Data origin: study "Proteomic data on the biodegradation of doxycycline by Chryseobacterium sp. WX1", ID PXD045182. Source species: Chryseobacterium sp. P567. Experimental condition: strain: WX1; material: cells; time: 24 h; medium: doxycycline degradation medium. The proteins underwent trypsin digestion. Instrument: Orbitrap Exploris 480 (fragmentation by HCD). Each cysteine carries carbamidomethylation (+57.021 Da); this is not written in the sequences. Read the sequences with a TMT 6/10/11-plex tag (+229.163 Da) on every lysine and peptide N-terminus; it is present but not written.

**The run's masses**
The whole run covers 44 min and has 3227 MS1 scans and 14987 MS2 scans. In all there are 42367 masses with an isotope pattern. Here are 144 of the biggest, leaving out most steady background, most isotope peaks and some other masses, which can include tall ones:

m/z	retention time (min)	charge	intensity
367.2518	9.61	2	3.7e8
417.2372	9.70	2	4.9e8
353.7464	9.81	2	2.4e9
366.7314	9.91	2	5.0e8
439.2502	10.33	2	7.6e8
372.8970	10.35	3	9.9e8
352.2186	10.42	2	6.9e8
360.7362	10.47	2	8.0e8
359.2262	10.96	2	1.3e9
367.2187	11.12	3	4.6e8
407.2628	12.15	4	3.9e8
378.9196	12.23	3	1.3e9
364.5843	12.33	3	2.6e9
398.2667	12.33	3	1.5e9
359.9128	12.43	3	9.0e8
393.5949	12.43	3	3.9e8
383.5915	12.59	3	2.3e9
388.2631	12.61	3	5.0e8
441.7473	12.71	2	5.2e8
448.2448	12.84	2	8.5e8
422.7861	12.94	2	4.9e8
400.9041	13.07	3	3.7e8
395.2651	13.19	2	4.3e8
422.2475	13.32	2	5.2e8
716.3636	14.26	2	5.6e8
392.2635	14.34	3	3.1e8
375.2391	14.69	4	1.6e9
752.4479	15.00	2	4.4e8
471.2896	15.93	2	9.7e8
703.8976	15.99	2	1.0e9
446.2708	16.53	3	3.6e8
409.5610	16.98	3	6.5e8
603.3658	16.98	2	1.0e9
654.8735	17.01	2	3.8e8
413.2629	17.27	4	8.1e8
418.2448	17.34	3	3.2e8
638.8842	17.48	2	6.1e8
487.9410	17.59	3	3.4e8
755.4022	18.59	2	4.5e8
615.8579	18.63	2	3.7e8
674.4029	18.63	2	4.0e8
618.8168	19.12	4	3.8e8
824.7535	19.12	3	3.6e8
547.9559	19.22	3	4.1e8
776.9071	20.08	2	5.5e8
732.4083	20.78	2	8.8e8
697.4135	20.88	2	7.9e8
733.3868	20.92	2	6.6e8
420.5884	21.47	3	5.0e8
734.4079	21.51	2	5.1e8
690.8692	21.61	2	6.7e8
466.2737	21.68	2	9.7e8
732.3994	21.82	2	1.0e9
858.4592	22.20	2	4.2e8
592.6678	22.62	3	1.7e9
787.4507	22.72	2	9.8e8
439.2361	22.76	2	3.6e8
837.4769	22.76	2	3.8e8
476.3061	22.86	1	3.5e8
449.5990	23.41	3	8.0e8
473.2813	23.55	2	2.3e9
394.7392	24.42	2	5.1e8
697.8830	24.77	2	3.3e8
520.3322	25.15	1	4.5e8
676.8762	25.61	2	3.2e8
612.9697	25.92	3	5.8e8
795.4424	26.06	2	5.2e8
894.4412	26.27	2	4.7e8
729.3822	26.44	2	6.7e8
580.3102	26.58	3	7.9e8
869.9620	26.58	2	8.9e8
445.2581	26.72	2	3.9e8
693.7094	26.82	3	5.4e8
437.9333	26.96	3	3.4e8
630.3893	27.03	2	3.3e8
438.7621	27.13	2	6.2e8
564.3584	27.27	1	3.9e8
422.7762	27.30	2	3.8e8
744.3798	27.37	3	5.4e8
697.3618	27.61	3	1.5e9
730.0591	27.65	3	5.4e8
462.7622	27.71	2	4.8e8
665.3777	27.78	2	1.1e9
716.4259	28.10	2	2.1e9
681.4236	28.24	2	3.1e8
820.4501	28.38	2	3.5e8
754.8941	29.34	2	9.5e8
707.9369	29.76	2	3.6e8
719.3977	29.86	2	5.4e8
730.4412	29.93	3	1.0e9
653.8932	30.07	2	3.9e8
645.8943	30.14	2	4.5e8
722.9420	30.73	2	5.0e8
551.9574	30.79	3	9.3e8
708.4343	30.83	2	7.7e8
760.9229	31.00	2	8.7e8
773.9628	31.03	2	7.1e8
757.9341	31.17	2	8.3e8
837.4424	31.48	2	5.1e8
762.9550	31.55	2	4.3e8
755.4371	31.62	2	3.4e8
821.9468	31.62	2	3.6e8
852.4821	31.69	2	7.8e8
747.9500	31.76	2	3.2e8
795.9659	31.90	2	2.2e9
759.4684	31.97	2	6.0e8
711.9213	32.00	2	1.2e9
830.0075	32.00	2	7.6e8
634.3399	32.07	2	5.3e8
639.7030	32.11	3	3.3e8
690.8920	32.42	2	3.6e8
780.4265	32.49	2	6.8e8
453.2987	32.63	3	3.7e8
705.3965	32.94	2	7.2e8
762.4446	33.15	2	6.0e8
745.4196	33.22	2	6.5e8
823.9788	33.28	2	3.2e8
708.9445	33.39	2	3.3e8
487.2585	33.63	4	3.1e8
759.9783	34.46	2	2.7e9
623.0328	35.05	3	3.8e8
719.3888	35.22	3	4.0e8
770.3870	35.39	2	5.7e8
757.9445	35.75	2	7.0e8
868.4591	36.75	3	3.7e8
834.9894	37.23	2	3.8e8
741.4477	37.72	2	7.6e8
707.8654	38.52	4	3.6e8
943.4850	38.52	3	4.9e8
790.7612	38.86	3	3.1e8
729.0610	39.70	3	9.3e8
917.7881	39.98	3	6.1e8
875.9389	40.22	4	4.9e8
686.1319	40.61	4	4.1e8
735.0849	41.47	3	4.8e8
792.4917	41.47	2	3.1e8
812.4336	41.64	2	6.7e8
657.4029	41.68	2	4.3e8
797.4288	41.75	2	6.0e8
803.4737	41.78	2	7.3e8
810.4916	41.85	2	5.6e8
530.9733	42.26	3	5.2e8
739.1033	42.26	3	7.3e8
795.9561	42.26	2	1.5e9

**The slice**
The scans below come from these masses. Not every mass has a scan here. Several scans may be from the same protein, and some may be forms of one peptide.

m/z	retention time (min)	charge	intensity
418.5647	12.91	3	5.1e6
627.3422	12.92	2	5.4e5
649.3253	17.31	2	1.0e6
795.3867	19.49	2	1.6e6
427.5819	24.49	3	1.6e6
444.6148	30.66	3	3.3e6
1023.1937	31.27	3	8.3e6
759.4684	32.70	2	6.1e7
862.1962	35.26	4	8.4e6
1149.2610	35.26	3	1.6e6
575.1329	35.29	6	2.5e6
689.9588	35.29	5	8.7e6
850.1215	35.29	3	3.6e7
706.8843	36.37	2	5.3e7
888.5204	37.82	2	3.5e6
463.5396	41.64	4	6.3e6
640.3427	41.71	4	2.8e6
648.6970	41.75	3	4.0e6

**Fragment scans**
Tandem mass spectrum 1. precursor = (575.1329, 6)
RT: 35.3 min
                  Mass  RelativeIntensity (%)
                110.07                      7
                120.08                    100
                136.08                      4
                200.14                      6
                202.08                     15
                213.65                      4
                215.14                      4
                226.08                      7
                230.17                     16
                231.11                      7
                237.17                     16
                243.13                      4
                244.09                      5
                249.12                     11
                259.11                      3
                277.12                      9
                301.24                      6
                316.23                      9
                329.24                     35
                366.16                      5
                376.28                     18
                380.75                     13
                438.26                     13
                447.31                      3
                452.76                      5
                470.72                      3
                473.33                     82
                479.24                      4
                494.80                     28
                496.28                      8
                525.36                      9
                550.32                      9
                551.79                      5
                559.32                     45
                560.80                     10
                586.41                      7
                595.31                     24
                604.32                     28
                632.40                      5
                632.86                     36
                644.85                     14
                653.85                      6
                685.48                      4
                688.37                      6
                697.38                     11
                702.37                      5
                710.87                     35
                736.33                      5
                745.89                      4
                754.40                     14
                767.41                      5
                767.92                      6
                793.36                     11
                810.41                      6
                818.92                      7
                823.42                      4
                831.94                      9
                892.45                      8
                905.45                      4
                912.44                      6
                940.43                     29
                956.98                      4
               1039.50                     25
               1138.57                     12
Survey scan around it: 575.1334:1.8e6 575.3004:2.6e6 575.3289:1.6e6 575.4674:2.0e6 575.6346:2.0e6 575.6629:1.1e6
Peak annotations: 376.28 is y_1+ +K, 316.23 is y_3++ +VR, 380.75 is y_4++ +E, 438.26 is y_5++ +D, 494.80 is y_6++ +L, 559.32 is y_7++ +E, 632.86 is y_8++ +F, 697.38 is y_9++ +E, 754.40 is y_10++ +N, 818.92 is y_11++ +E, 892.45 is y_12++ +F, 595.31 is y_12+++, 956.98 is y_13++ +E, 329.24 is b_1+ +V, 525.36 is b_3+ +PV, 452.76 is b_7++, 496.28 is b_8++ +S, 560.80 is b_9++ +E, 604.32 is b_10++ +S, 653.85 is b_11++ +V, 710.87 is b_12++ +N, 767.41 is b_13++ +I, 831.94 is b_14++ +E, 550.32 is y_7-H2O++, 688.37 is y_9-H2O++, 745.89 is y_10-NH3++, 810.41 is y_11-NH3++, 551.79 is b_9-H2O++, 644.85 is b_11-H2O++, 702.37 is b_12-NH3++, 823.42 is b_14-NH3++, 301.24 is a_1+, 215.14 is int IE-CO, 226.08 is int EN-H2O, 243.13 is int IE, 244.09 is int EN, 249.12 is int EF-CO, 259.11 is int EF-H2O, 277.12 is int EF, 110.07 is imm. H, 120.08 is imm. F, 230.17 is whole tag, 767.92 is b_13++ M+1
ID: VPVQGGHSESVNIEFENEFELDEVRK
Chance of being right: 99%

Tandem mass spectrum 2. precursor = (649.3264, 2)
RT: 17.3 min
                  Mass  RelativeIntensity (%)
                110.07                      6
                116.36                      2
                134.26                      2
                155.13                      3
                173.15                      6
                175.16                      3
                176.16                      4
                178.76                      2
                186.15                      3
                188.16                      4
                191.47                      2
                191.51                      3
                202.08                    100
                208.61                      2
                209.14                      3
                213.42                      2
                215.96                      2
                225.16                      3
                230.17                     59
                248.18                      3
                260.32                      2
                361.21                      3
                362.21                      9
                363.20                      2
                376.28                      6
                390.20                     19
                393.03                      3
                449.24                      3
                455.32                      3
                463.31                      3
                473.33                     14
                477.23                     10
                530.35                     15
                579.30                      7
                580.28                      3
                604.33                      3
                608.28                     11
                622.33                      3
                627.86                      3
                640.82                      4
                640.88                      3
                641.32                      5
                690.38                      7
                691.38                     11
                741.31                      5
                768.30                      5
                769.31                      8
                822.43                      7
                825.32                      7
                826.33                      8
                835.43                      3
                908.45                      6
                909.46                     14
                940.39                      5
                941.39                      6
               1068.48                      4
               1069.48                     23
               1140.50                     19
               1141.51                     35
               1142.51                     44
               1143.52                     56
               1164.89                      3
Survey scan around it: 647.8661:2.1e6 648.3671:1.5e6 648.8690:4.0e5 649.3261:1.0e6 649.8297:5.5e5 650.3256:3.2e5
Peak annotations: 376.28 is y_1+ +K, 473.33 is y_2+ +P, 530.35 is y_3+ +G, 690.38 is y_4+ +C, 908.45 is y_6+ +SM, 390.20 is b_1+ +C, 477.23 is b_2+ +S, 608.28 is b_3+ +M, 768.30 is b_4+ +C, 825.32 is b_5+ +G, 455.32 is y_2-H2O+, 362.21 is a_1+, 449.24 is a_2+, 580.28 is a_3+, 640.82 is parent-NH3++, 230.17 is whole tag, 641.32 is parent-NH3++ M+1
ID: CSMCGPK
Chance of being right: 99%

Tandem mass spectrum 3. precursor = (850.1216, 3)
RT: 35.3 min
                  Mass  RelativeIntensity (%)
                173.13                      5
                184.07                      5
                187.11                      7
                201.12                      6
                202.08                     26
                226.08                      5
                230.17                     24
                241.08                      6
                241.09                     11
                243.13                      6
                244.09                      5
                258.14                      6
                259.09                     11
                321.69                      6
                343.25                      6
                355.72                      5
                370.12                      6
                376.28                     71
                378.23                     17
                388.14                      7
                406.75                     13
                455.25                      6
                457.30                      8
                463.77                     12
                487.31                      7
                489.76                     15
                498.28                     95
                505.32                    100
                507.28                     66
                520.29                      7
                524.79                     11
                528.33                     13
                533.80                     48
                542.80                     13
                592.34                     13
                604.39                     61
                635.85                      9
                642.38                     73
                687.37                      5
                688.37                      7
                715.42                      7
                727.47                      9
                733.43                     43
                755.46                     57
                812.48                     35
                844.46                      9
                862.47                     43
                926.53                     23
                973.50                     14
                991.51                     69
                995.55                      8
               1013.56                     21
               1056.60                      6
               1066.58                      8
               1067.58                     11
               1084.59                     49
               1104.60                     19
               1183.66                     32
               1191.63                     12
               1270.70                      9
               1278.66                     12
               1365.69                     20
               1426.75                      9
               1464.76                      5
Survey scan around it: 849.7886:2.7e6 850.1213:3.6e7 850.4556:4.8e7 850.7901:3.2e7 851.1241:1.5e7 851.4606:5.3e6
Peak annotations: 376.28 is y_1+ +K, 505.32 is y_2+ +E, 604.39 is y_3+ +V, 733.43 is y_4+ +E, 862.47 is y_5+ +E, 991.51 is y_6+ +E, 1104.60 is y_7+ +I, 1191.63 is y_8+ +S, 1278.66 is y_9+ +S, 1365.69 is y_10+ +S, 1464.76 is y_11+ +V, 343.25 is b_1+ +I, 457.30 is b_2+ +N, 528.33 is b_3+ +A, 642.38 is b_4+ +N, 755.46 is b_5+ +I, 812.48 is b_6+ +G, 926.53 is b_7+ +N, 1013.56 is b_8+ +S, 1084.59 is b_9+ +A, 1183.66 is b_10+ +V, 1270.70 is b_11+ +S, 487.31 is y_2-H2O+, 715.42 is y_4-H2O+, 973.50 is y_6-H2O+, 995.55 is b_8-H2O+, 1066.58 is b_9-H2O+, 1067.58 is b_9-NH3+, 1426.75 is b_13-H2O+, 727.47 is a_5+, 1056.60 is a_9+, 173.13 is int SI-CO, 187.11 is int VS, 201.12 is int SI, 241.08 is int EE-H2O, 243.13 is int IE, 258.14 is int SAV, 259.09 is int EE, 370.12 is int EEE-H2O, 388.14 is int EEE, 230.17 is whole tag
ID: INANIGNSAVSSSIEEEVEK
Chance of being right: 99%

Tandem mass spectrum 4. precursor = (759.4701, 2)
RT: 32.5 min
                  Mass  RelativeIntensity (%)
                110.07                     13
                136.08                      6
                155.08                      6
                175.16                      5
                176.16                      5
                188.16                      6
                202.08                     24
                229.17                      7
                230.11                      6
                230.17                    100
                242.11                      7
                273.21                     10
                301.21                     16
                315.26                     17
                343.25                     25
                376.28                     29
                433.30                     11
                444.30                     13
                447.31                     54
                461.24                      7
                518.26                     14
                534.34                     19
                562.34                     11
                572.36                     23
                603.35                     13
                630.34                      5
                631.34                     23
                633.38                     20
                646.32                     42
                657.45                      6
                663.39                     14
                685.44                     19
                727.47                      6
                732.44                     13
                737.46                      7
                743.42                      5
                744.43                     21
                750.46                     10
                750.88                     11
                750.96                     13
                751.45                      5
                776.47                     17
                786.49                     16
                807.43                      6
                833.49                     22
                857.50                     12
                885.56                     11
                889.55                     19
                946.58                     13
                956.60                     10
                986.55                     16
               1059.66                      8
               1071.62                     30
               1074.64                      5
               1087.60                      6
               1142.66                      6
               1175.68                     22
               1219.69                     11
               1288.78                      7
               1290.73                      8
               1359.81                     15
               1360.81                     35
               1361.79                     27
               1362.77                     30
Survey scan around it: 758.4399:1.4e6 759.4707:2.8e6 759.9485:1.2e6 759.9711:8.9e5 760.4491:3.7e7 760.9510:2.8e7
Peak annotations: 376.28 is y_1+ +K, 447.31 is y_2+ +A, 562.34 is y_3+ +D, 633.38 is y_4+ +A, 732.44 is y_5+ +V, 833.49 is y_6+ +T, 946.58 is y_7+ +L, 1074.64 is y_8+ +Q, 1175.68 is y_9+ +T, 343.25 is b_1+ +L, 444.30 is b_2+ +T, 572.36 is b_3+ +Q, 685.44 is b_4+ +L, 786.49 is b_5+ +T, 885.56 is b_6+ +V, 956.60 is b_7+ +A, 1071.62 is b_8+ +D, 1142.66 is b_9+ +A, 315.26 is a_1+, 657.45 is a_4+, 750.46 is parent-H2O++, 750.96 is parent-NH3++, 230.17 is whole tag
ID: LTQLTVADAK
Chance of being right: 99%

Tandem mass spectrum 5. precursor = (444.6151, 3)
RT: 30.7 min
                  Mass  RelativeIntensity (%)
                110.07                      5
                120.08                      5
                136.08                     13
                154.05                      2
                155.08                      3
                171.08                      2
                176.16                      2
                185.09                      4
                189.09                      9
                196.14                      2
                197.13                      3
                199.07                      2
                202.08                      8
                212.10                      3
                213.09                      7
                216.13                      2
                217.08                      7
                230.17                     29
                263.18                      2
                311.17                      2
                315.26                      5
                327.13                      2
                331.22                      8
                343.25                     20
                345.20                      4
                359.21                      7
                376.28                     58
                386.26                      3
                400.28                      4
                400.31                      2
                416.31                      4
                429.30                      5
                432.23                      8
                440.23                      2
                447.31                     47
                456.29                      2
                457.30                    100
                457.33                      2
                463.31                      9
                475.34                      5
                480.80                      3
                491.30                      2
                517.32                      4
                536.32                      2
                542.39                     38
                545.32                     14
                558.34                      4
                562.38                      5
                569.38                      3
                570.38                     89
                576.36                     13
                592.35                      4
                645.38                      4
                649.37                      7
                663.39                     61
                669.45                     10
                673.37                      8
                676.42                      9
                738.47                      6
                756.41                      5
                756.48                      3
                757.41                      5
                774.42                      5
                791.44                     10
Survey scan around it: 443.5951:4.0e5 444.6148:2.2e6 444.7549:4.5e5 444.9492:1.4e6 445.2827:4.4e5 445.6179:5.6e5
Peak annotations: 376.28 is y_1+ +K, 447.31 is y_2+ +A, 576.36 is y_3+ +E, 663.39 is y_4+ +S, 343.25 is b_1+ +L, 457.30 is b_2+ +N, 570.38 is b_3+ +I, 669.45 is b_4+ +V, 756.48 is b_5+ +S, 558.34 is y_3-H2O+, 645.38 is y_4-H2O+, 738.47 is b_5-H2O+, 315.26 is a_1+, 429.30 is a_2+, 542.39 is a_3+, 189.09 is int SE-CO, 199.07 is int SE-H2O, 217.08 is int SE, 230.17 is whole tag
ID: LNIVSEAK
Chance of being right: 99%

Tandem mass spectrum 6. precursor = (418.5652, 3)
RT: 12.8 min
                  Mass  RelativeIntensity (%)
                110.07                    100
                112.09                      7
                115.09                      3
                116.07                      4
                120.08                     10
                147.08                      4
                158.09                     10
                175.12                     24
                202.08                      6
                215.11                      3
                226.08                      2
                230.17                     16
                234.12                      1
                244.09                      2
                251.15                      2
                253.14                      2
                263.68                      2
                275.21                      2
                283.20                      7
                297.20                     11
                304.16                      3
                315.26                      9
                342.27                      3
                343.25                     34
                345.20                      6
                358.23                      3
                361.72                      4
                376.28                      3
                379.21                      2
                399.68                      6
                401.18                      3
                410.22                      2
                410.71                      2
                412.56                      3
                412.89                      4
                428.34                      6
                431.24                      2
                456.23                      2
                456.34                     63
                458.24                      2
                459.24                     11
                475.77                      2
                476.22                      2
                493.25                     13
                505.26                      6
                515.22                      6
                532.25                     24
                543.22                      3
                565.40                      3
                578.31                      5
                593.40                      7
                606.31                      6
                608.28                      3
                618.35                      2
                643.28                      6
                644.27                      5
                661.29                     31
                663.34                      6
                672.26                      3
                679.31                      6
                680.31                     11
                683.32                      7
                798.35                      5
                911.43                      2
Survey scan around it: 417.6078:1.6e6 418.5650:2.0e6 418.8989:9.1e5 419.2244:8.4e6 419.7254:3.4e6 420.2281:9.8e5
Peak annotations: 175.12 is y_1+ +R, 304.16 is y_2+ +E, 532.25 is y_4+ +NN, 661.29 is y_5+ +E, 798.35 is y_6+ +H, 399.68 is y_6++, 911.43 is y_7+ +L, 343.25 is b_1+ +I, 456.34 is b_2+ +L, 593.40 is b_3+ +H, 297.20 is b_3++, 361.72 is b_4++ +E, 475.77 is b_6++ +NN, 158.09 is y_1-NH3+, 401.18 is y_3-NH3+, 515.22 is y_4-NH3+, 643.28 is y_5-H2O+, 644.27 is y_5-NH3+, 315.26 is a_1+, 428.34 is a_2+, 565.40 is a_3+, 412.56 is parent-H2O+++, 412.89 is parent-NH3+++, 226.08 is int EN-H2O, 244.09 is int EN, 251.15 is int LH, 110.07 is imm. H, 112.09 is imm. R-NH3, 230.17 is whole tag
ID: ILHENNER
Chance of being right: 99%

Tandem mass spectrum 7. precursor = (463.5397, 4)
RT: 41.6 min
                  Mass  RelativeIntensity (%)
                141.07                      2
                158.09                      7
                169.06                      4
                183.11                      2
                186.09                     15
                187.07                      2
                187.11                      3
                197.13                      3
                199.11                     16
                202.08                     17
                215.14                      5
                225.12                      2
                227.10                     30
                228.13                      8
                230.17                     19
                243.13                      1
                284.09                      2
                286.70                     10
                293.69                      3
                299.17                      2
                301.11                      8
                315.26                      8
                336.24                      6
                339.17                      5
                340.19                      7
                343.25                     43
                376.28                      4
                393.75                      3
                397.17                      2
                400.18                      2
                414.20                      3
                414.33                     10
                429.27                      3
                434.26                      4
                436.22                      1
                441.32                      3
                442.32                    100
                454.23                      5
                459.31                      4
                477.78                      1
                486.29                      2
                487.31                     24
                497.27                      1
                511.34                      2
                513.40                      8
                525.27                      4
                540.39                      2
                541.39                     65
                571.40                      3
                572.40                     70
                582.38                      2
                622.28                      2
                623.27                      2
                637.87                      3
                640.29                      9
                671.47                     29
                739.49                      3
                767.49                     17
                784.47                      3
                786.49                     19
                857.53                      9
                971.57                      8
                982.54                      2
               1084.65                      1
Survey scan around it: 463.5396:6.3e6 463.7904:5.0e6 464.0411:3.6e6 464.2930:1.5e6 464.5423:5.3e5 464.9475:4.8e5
Peak annotations: 376.28 is y_1+ +K, 459.31 is y_2+ +T[-18.0106], 572.40 is y_3+ +L, 286.70 is y_3++, 671.47 is y_4+ +V, 336.24 is y_4++, 786.49 is y_5+ +D, 393.75 is y_5++, 857.53 is y_6+ +A, 429.27 is y_6++, 971.57 is y_7+ +N, 486.29 is y_7++, 1084.65 is y_8+ +I, 343.25 is b_1+ +L, 442.32 is b_2+ +V, 541.39 is b_3+ +V, 767.49 is b_5+ +PE, 477.78 is y_7-NH3++, 315.26 is a_1+, 414.33 is a_2+, 513.40 is a_3+, 739.49 is a_5+, 158.09 is int NA-CO, 186.09 is int NA, 187.07 is int AD, 197.13 is int VP, 199.11 is int PE-CO, 215.14 is int EI-CO, 225.12 is int EI-H2O, 227.10 is int PE, 228.13 is int IN, 243.13 is int EI, 299.17 is int INA, 301.11 is int NAD, 340.19 is int PEI, 400.18 is int NADV, 414.20 is int INAD, 454.23 is int PEIN, 525.27 is int PEINA, 640.29 is int PEINAD, 230.17 is whole tag
ID: LVVPEINADVLT[-18.0106]K
Chance of being right: 90%

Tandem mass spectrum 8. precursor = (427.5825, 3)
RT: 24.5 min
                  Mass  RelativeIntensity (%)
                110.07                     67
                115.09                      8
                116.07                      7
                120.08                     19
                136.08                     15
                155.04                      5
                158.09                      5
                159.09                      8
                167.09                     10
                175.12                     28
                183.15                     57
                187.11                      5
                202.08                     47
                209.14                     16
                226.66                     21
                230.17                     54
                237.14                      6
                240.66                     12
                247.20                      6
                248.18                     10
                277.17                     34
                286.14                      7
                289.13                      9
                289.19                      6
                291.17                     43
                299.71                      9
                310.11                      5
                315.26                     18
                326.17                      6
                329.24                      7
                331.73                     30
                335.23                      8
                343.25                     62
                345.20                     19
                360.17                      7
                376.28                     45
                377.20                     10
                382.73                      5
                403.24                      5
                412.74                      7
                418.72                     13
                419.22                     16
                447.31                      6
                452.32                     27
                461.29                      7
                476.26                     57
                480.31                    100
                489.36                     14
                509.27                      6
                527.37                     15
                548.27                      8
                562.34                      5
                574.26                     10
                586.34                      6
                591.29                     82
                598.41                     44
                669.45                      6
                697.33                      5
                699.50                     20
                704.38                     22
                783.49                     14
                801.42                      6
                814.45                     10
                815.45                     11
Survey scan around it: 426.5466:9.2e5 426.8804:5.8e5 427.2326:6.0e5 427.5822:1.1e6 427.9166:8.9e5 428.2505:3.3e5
Peak annotations: 175.12 is y_1+ +R, 377.20 is y_3+ +AM, 476.26 is y_4+ +V, 591.29 is y_5+ +N[+0.9840], 704.38 is y_6+ +I, 801.42 is y_7+ +P, 343.25 is b_1+ +I, 480.31 is b_2+ +H, 240.66 is b_2++, 289.19 is b_3++ +P, 403.24 is b_5++ +IN[+0.9840], 158.09 is y_1-NH3+, 289.13 is y_2-NH3+, 360.17 is y_3-NH3+, 574.26 is y_5-NH3+, 315.26 is a_1+, 452.32 is a_2+, 286.14 is int N[+0.9840]VA, 326.17 is int PIN[+0.9840], 110.07 is imm. H, 230.17 is whole tag
ID: IHPIN[+0.9840]VAMR
Chance of being right: 50%
Lower-ranked matches: LHPIN[+0.9840]VAMR, 50%
The sequence fits with Ile and with Leu.

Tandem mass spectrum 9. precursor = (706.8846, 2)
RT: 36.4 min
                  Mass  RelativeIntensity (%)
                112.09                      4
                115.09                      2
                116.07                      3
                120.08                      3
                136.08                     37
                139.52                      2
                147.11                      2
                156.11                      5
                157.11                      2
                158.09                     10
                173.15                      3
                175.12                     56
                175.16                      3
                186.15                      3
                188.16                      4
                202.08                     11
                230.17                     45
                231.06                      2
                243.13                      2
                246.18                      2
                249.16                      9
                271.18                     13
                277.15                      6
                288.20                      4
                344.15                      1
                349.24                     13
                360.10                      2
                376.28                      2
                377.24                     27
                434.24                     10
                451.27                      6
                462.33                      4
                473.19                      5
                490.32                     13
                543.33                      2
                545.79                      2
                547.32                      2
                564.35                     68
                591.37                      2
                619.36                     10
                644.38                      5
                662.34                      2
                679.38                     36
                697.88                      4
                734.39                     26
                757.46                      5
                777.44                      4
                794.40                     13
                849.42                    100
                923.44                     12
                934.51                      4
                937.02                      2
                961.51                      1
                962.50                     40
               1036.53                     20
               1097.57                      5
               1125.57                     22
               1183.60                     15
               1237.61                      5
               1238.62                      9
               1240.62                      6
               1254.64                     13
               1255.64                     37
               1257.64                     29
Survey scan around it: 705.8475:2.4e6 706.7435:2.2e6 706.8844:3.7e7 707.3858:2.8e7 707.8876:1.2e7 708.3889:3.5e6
Peak annotations: 175.12 is y_1+ +R, 288.20 is y_2+ +L, 451.27 is y_3+ +Y, 564.35 is y_4+ +I, 679.38 is y_5+ +D, 794.40 is y_6+ +D, 923.44 is y_7+ +E, 1036.53 is y_8+ +I, 377.24 is b_1+ +F, 490.32 is b_2+ +I, 619.36 is b_3+ +E, 734.39 is b_4+ +D, 849.42 is b_5+ +D, 962.50 is b_6+ +I, 1125.57 is b_7+ +Y, 157.11 is y_1-H2O+, 158.09 is y_1-NH3+, 271.18 is y_2-NH3+, 434.24 is y_3-NH3+, 547.32 is y_4-NH3+, 662.34 is y_5-NH3+, 349.24 is a_1+, 462.33 is a_2+, 591.37 is a_3+, 934.51 is a_6+, 1097.57 is a_7+, 697.88 is parent-H2O++, 231.06 is int DD, 243.13 is int IE, 249.16 is int IY-CO, 277.15 is int IY, 344.15 is int DDI, 360.10 is int EDD, 473.19 is int IEDD, 112.09 is imm. R-NH3, 120.08 is imm. F, 136.08 is imm. Y, 230.17 is whole tag
ID: FIEDDIYLR
Chance of being right: 99%

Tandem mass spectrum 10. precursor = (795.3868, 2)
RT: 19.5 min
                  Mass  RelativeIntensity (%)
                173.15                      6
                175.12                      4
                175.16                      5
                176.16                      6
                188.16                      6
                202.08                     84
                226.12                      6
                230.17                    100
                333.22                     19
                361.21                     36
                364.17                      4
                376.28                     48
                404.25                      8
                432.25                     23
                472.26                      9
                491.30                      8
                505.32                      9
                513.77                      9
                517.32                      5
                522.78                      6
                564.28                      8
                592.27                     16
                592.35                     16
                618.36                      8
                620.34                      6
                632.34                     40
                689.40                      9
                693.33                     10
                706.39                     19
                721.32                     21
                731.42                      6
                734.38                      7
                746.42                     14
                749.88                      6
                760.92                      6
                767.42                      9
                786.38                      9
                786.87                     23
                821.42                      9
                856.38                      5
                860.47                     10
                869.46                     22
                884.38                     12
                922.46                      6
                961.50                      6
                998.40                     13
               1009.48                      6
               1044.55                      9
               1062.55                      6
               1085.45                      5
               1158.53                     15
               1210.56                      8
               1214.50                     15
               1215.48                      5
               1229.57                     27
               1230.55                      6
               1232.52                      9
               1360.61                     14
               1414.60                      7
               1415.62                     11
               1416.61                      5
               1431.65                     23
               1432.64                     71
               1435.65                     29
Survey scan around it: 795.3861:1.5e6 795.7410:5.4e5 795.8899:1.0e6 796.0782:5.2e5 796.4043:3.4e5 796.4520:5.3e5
Peak annotations: 376.28 is y_1+ +K, 505.32 is y_2+ +E, 592.35 is y_3+ +S, 706.39 is y_4+ +N, 869.46 is y_5+ +Y, 1158.53 is y_7+ +CE, 1229.57 is y_8+ +A, 361.21 is b_1+ +M, 432.25 is b_2+ +A, 592.27 is b_3+ +C, 721.32 is b_4+ +E, 884.38 is b_5+ +Y, 1214.50 is b_8+ +NSE, 333.22 is a_1+, 404.25 is a_2+, 564.28 is a_3+, 693.33 is a_4+, 786.38 is parent-H2O++, 786.87 is parent-NH3++, 230.17 is whole tag
ID: MACEYNSEK
Chance of being right: 99%

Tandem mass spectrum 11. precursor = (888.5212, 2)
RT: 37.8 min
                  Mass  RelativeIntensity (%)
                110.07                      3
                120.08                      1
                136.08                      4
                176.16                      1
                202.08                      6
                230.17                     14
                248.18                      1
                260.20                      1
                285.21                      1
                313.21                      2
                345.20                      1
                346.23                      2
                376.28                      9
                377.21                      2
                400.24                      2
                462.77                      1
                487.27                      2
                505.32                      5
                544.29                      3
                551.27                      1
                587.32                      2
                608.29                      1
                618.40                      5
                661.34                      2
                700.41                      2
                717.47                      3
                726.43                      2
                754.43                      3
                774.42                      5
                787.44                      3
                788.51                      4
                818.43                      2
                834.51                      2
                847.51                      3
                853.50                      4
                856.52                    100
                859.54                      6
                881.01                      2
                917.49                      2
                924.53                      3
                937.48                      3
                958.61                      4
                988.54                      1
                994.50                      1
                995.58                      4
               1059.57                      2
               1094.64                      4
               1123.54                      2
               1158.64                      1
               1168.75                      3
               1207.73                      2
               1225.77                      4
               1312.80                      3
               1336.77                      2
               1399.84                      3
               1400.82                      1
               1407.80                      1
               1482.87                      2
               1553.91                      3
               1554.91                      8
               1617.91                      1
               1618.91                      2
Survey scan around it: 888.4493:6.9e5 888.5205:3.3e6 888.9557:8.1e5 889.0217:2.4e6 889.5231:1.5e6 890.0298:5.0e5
Peak annotations: 376.28 is y_1+ +K, 505.32 is y_2+ +E, 618.40 is y_3+ +L, 717.47 is y_4+ +V, 788.51 is y_5+ +A, 859.54 is y_6+ +A, 958.61 is y_7+ +V, 1168.75 is y_9+ +PI, 1225.77 is y_10+ +G, 1312.80 is y_11+ +S, 1399.84 is y_12+ +S, 377.21 is b_1+ +M[+15.9949], 551.27 is b_3+ +SS, 608.29 is b_4+ +G, 818.43 is b_6+ +PI, 917.49 is b_7+ +V, 988.54 is b_8+ +A, 1059.57 is b_9+ +A, 1158.64 is b_10+ +V, 400.24 is b_2-CH4SO+, 487.27 is b_3-CH4SO+, 544.29 is b_4-CH4SO+, 754.43 is b_6-CH4SO+, 853.50 is b_7-CH4SO+, 924.53 is b_8-CH4SO+, 995.58 is b_9-CH4SO+, 1094.64 is b_10-CH4SO+, 1207.73 is b_11-CH4SO+, 1336.77 is b_12-CH4SO+, 856.52 is parent-CH4SO++, 230.17 is whole tag
ID: M[+15.9949]SSGPIVAAVLEK
Chance of being right: 99%

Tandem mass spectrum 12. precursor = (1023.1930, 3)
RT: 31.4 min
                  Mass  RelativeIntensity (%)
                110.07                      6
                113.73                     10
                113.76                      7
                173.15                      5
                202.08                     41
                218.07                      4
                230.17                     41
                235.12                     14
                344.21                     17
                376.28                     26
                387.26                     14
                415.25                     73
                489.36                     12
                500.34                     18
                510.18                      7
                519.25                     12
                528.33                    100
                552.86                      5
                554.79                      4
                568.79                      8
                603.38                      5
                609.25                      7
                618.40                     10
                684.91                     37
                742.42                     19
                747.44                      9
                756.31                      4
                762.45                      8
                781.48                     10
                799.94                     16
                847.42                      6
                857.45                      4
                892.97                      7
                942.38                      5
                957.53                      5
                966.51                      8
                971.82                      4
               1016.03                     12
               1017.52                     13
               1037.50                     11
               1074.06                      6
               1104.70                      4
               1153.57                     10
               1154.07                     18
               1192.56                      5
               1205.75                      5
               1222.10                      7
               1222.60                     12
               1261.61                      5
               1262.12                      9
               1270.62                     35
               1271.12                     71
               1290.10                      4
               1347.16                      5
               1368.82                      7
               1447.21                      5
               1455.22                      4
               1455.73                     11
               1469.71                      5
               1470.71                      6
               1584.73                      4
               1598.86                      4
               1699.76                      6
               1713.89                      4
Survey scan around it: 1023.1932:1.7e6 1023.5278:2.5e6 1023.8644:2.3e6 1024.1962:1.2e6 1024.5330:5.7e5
Peak annotations: 376.28 is y_1+ +K, 489.36 is y_2+ +I, 618.40 is y_3+ +E, 747.44 is y_4+ +E, 1104.70 is y_5+ +K, 552.86 is y_5++, 1205.75 is y_6+ +T, 603.38 is y_6++, 1368.82 is y_7+ +Y, 684.91 is y_7++, 742.42 is y_8++ +D, 1598.86 is y_9+ +D, 799.94 is y_9++, 1713.89 is y_10+ +D, 857.45 is y_10++, 892.97 is y_11++ +A, 966.51 is y_12++ +F, 1016.03 is y_13++ +V, 1153.57 is y_15++ +CD, 1222.10 is y_16++ +H, 1270.62 is y_17++ +P, 847.42 is y_17+++, 344.21 is b_1+ +N, 415.25 is b_2+ +A, 528.33 is b_3+ +L, 762.45 is b_5+ +PH, 1037.50 is b_7+ +CD, 519.25 is b_7++, 568.79 is b_8++ +V, 1469.71 is b_11+ +FAD, 1584.73 is b_12+ +D, 1699.76 is b_13+ +D, 1290.10 is b_18++, 1261.61 is y_17-H2O++, 387.26 is a_2+, 500.34 is a_3+, 1017.52 is parent-NH3+++, 235.12 is int PH, 510.18 is int PHCD, 609.25 is int PHCDV, 756.31 is int PHCDVF, 110.07 is imm. H, 230.17 is whole tag, 1154.07 is y_15++ M+1, 1222.60 is y_16++ M+1, 1262.12 is y_17-H2O++ M+1, 1271.12 is y_17++ M+1, 1470.71 is b_11+ M+1
ID: NALPHCDVFADDDYTKEEIK
Chance of being right: 99%

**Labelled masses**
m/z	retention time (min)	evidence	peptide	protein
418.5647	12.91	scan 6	ILHENNER	aat
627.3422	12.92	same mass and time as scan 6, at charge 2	ILHENNER	aat
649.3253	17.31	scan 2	CSMCGPK	thiC
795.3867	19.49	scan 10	MACEYNSEK	mannose-1-phosphate guanylyltransferase (A0A411DU89)
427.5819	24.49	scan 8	IHPIN[+0.9840]VAMR (I or L uncertain)	thiC
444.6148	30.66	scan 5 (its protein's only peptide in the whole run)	LNIVSEAK	M13 family peptidase (A0A411DQR6) (rests on one peptide)
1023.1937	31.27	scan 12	NALPHCDVFADDDYTKEEIK	asd
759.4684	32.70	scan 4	LTQLTVADAK	ndk
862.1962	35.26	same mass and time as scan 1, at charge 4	VPVQGGHSESVNIEFENEFELDEVRK	asd
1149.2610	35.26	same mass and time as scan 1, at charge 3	VPVQGGHSESVNIEFENEFELDEVRK	asd
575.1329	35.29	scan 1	VPVQGGHSESVNIEFENEFELDEVRK	asd
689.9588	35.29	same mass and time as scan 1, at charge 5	VPVQGGHSESVNIEFENEFELDEVRK	asd
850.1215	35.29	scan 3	INANIGNSAVSSSIEEEVEK	a variant or close relative of thiC
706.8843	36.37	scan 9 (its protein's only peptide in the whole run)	FIEDDIYLR	Peptidase M23 (A0AAD0YZ06) (rests on one peptide)
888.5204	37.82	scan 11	M[+15.9949]SSGPIVAAVLEK	ndk
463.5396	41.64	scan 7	LVVPEINADVLT[-18.0106]K	asd
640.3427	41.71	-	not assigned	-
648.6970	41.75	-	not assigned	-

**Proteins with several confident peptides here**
- Scans 1, 7 and 12: 3 peptides of Aspartate-semialdehyde dehydrogenase (asd, A0AAD0YXN7, Chryseobacterium indologenes). These scans cover residues 104-116, 187-206 and 229-254 of its 330 residues.
- Scans 2, 3 and 8: 3 peptides of Phosphomethylpyrimidine synthase (thiC, A0AAD1DWB7, Chryseobacterium indologenes) or of its close relatives.
- Scans 4 and 11: 2 peptides of Nucleoside diphosphate kinase (ndk, A0A0N0IW66, Chryseobacterium indologenes). These scans cover residues 38-47 and 66-78 of its 138 residues.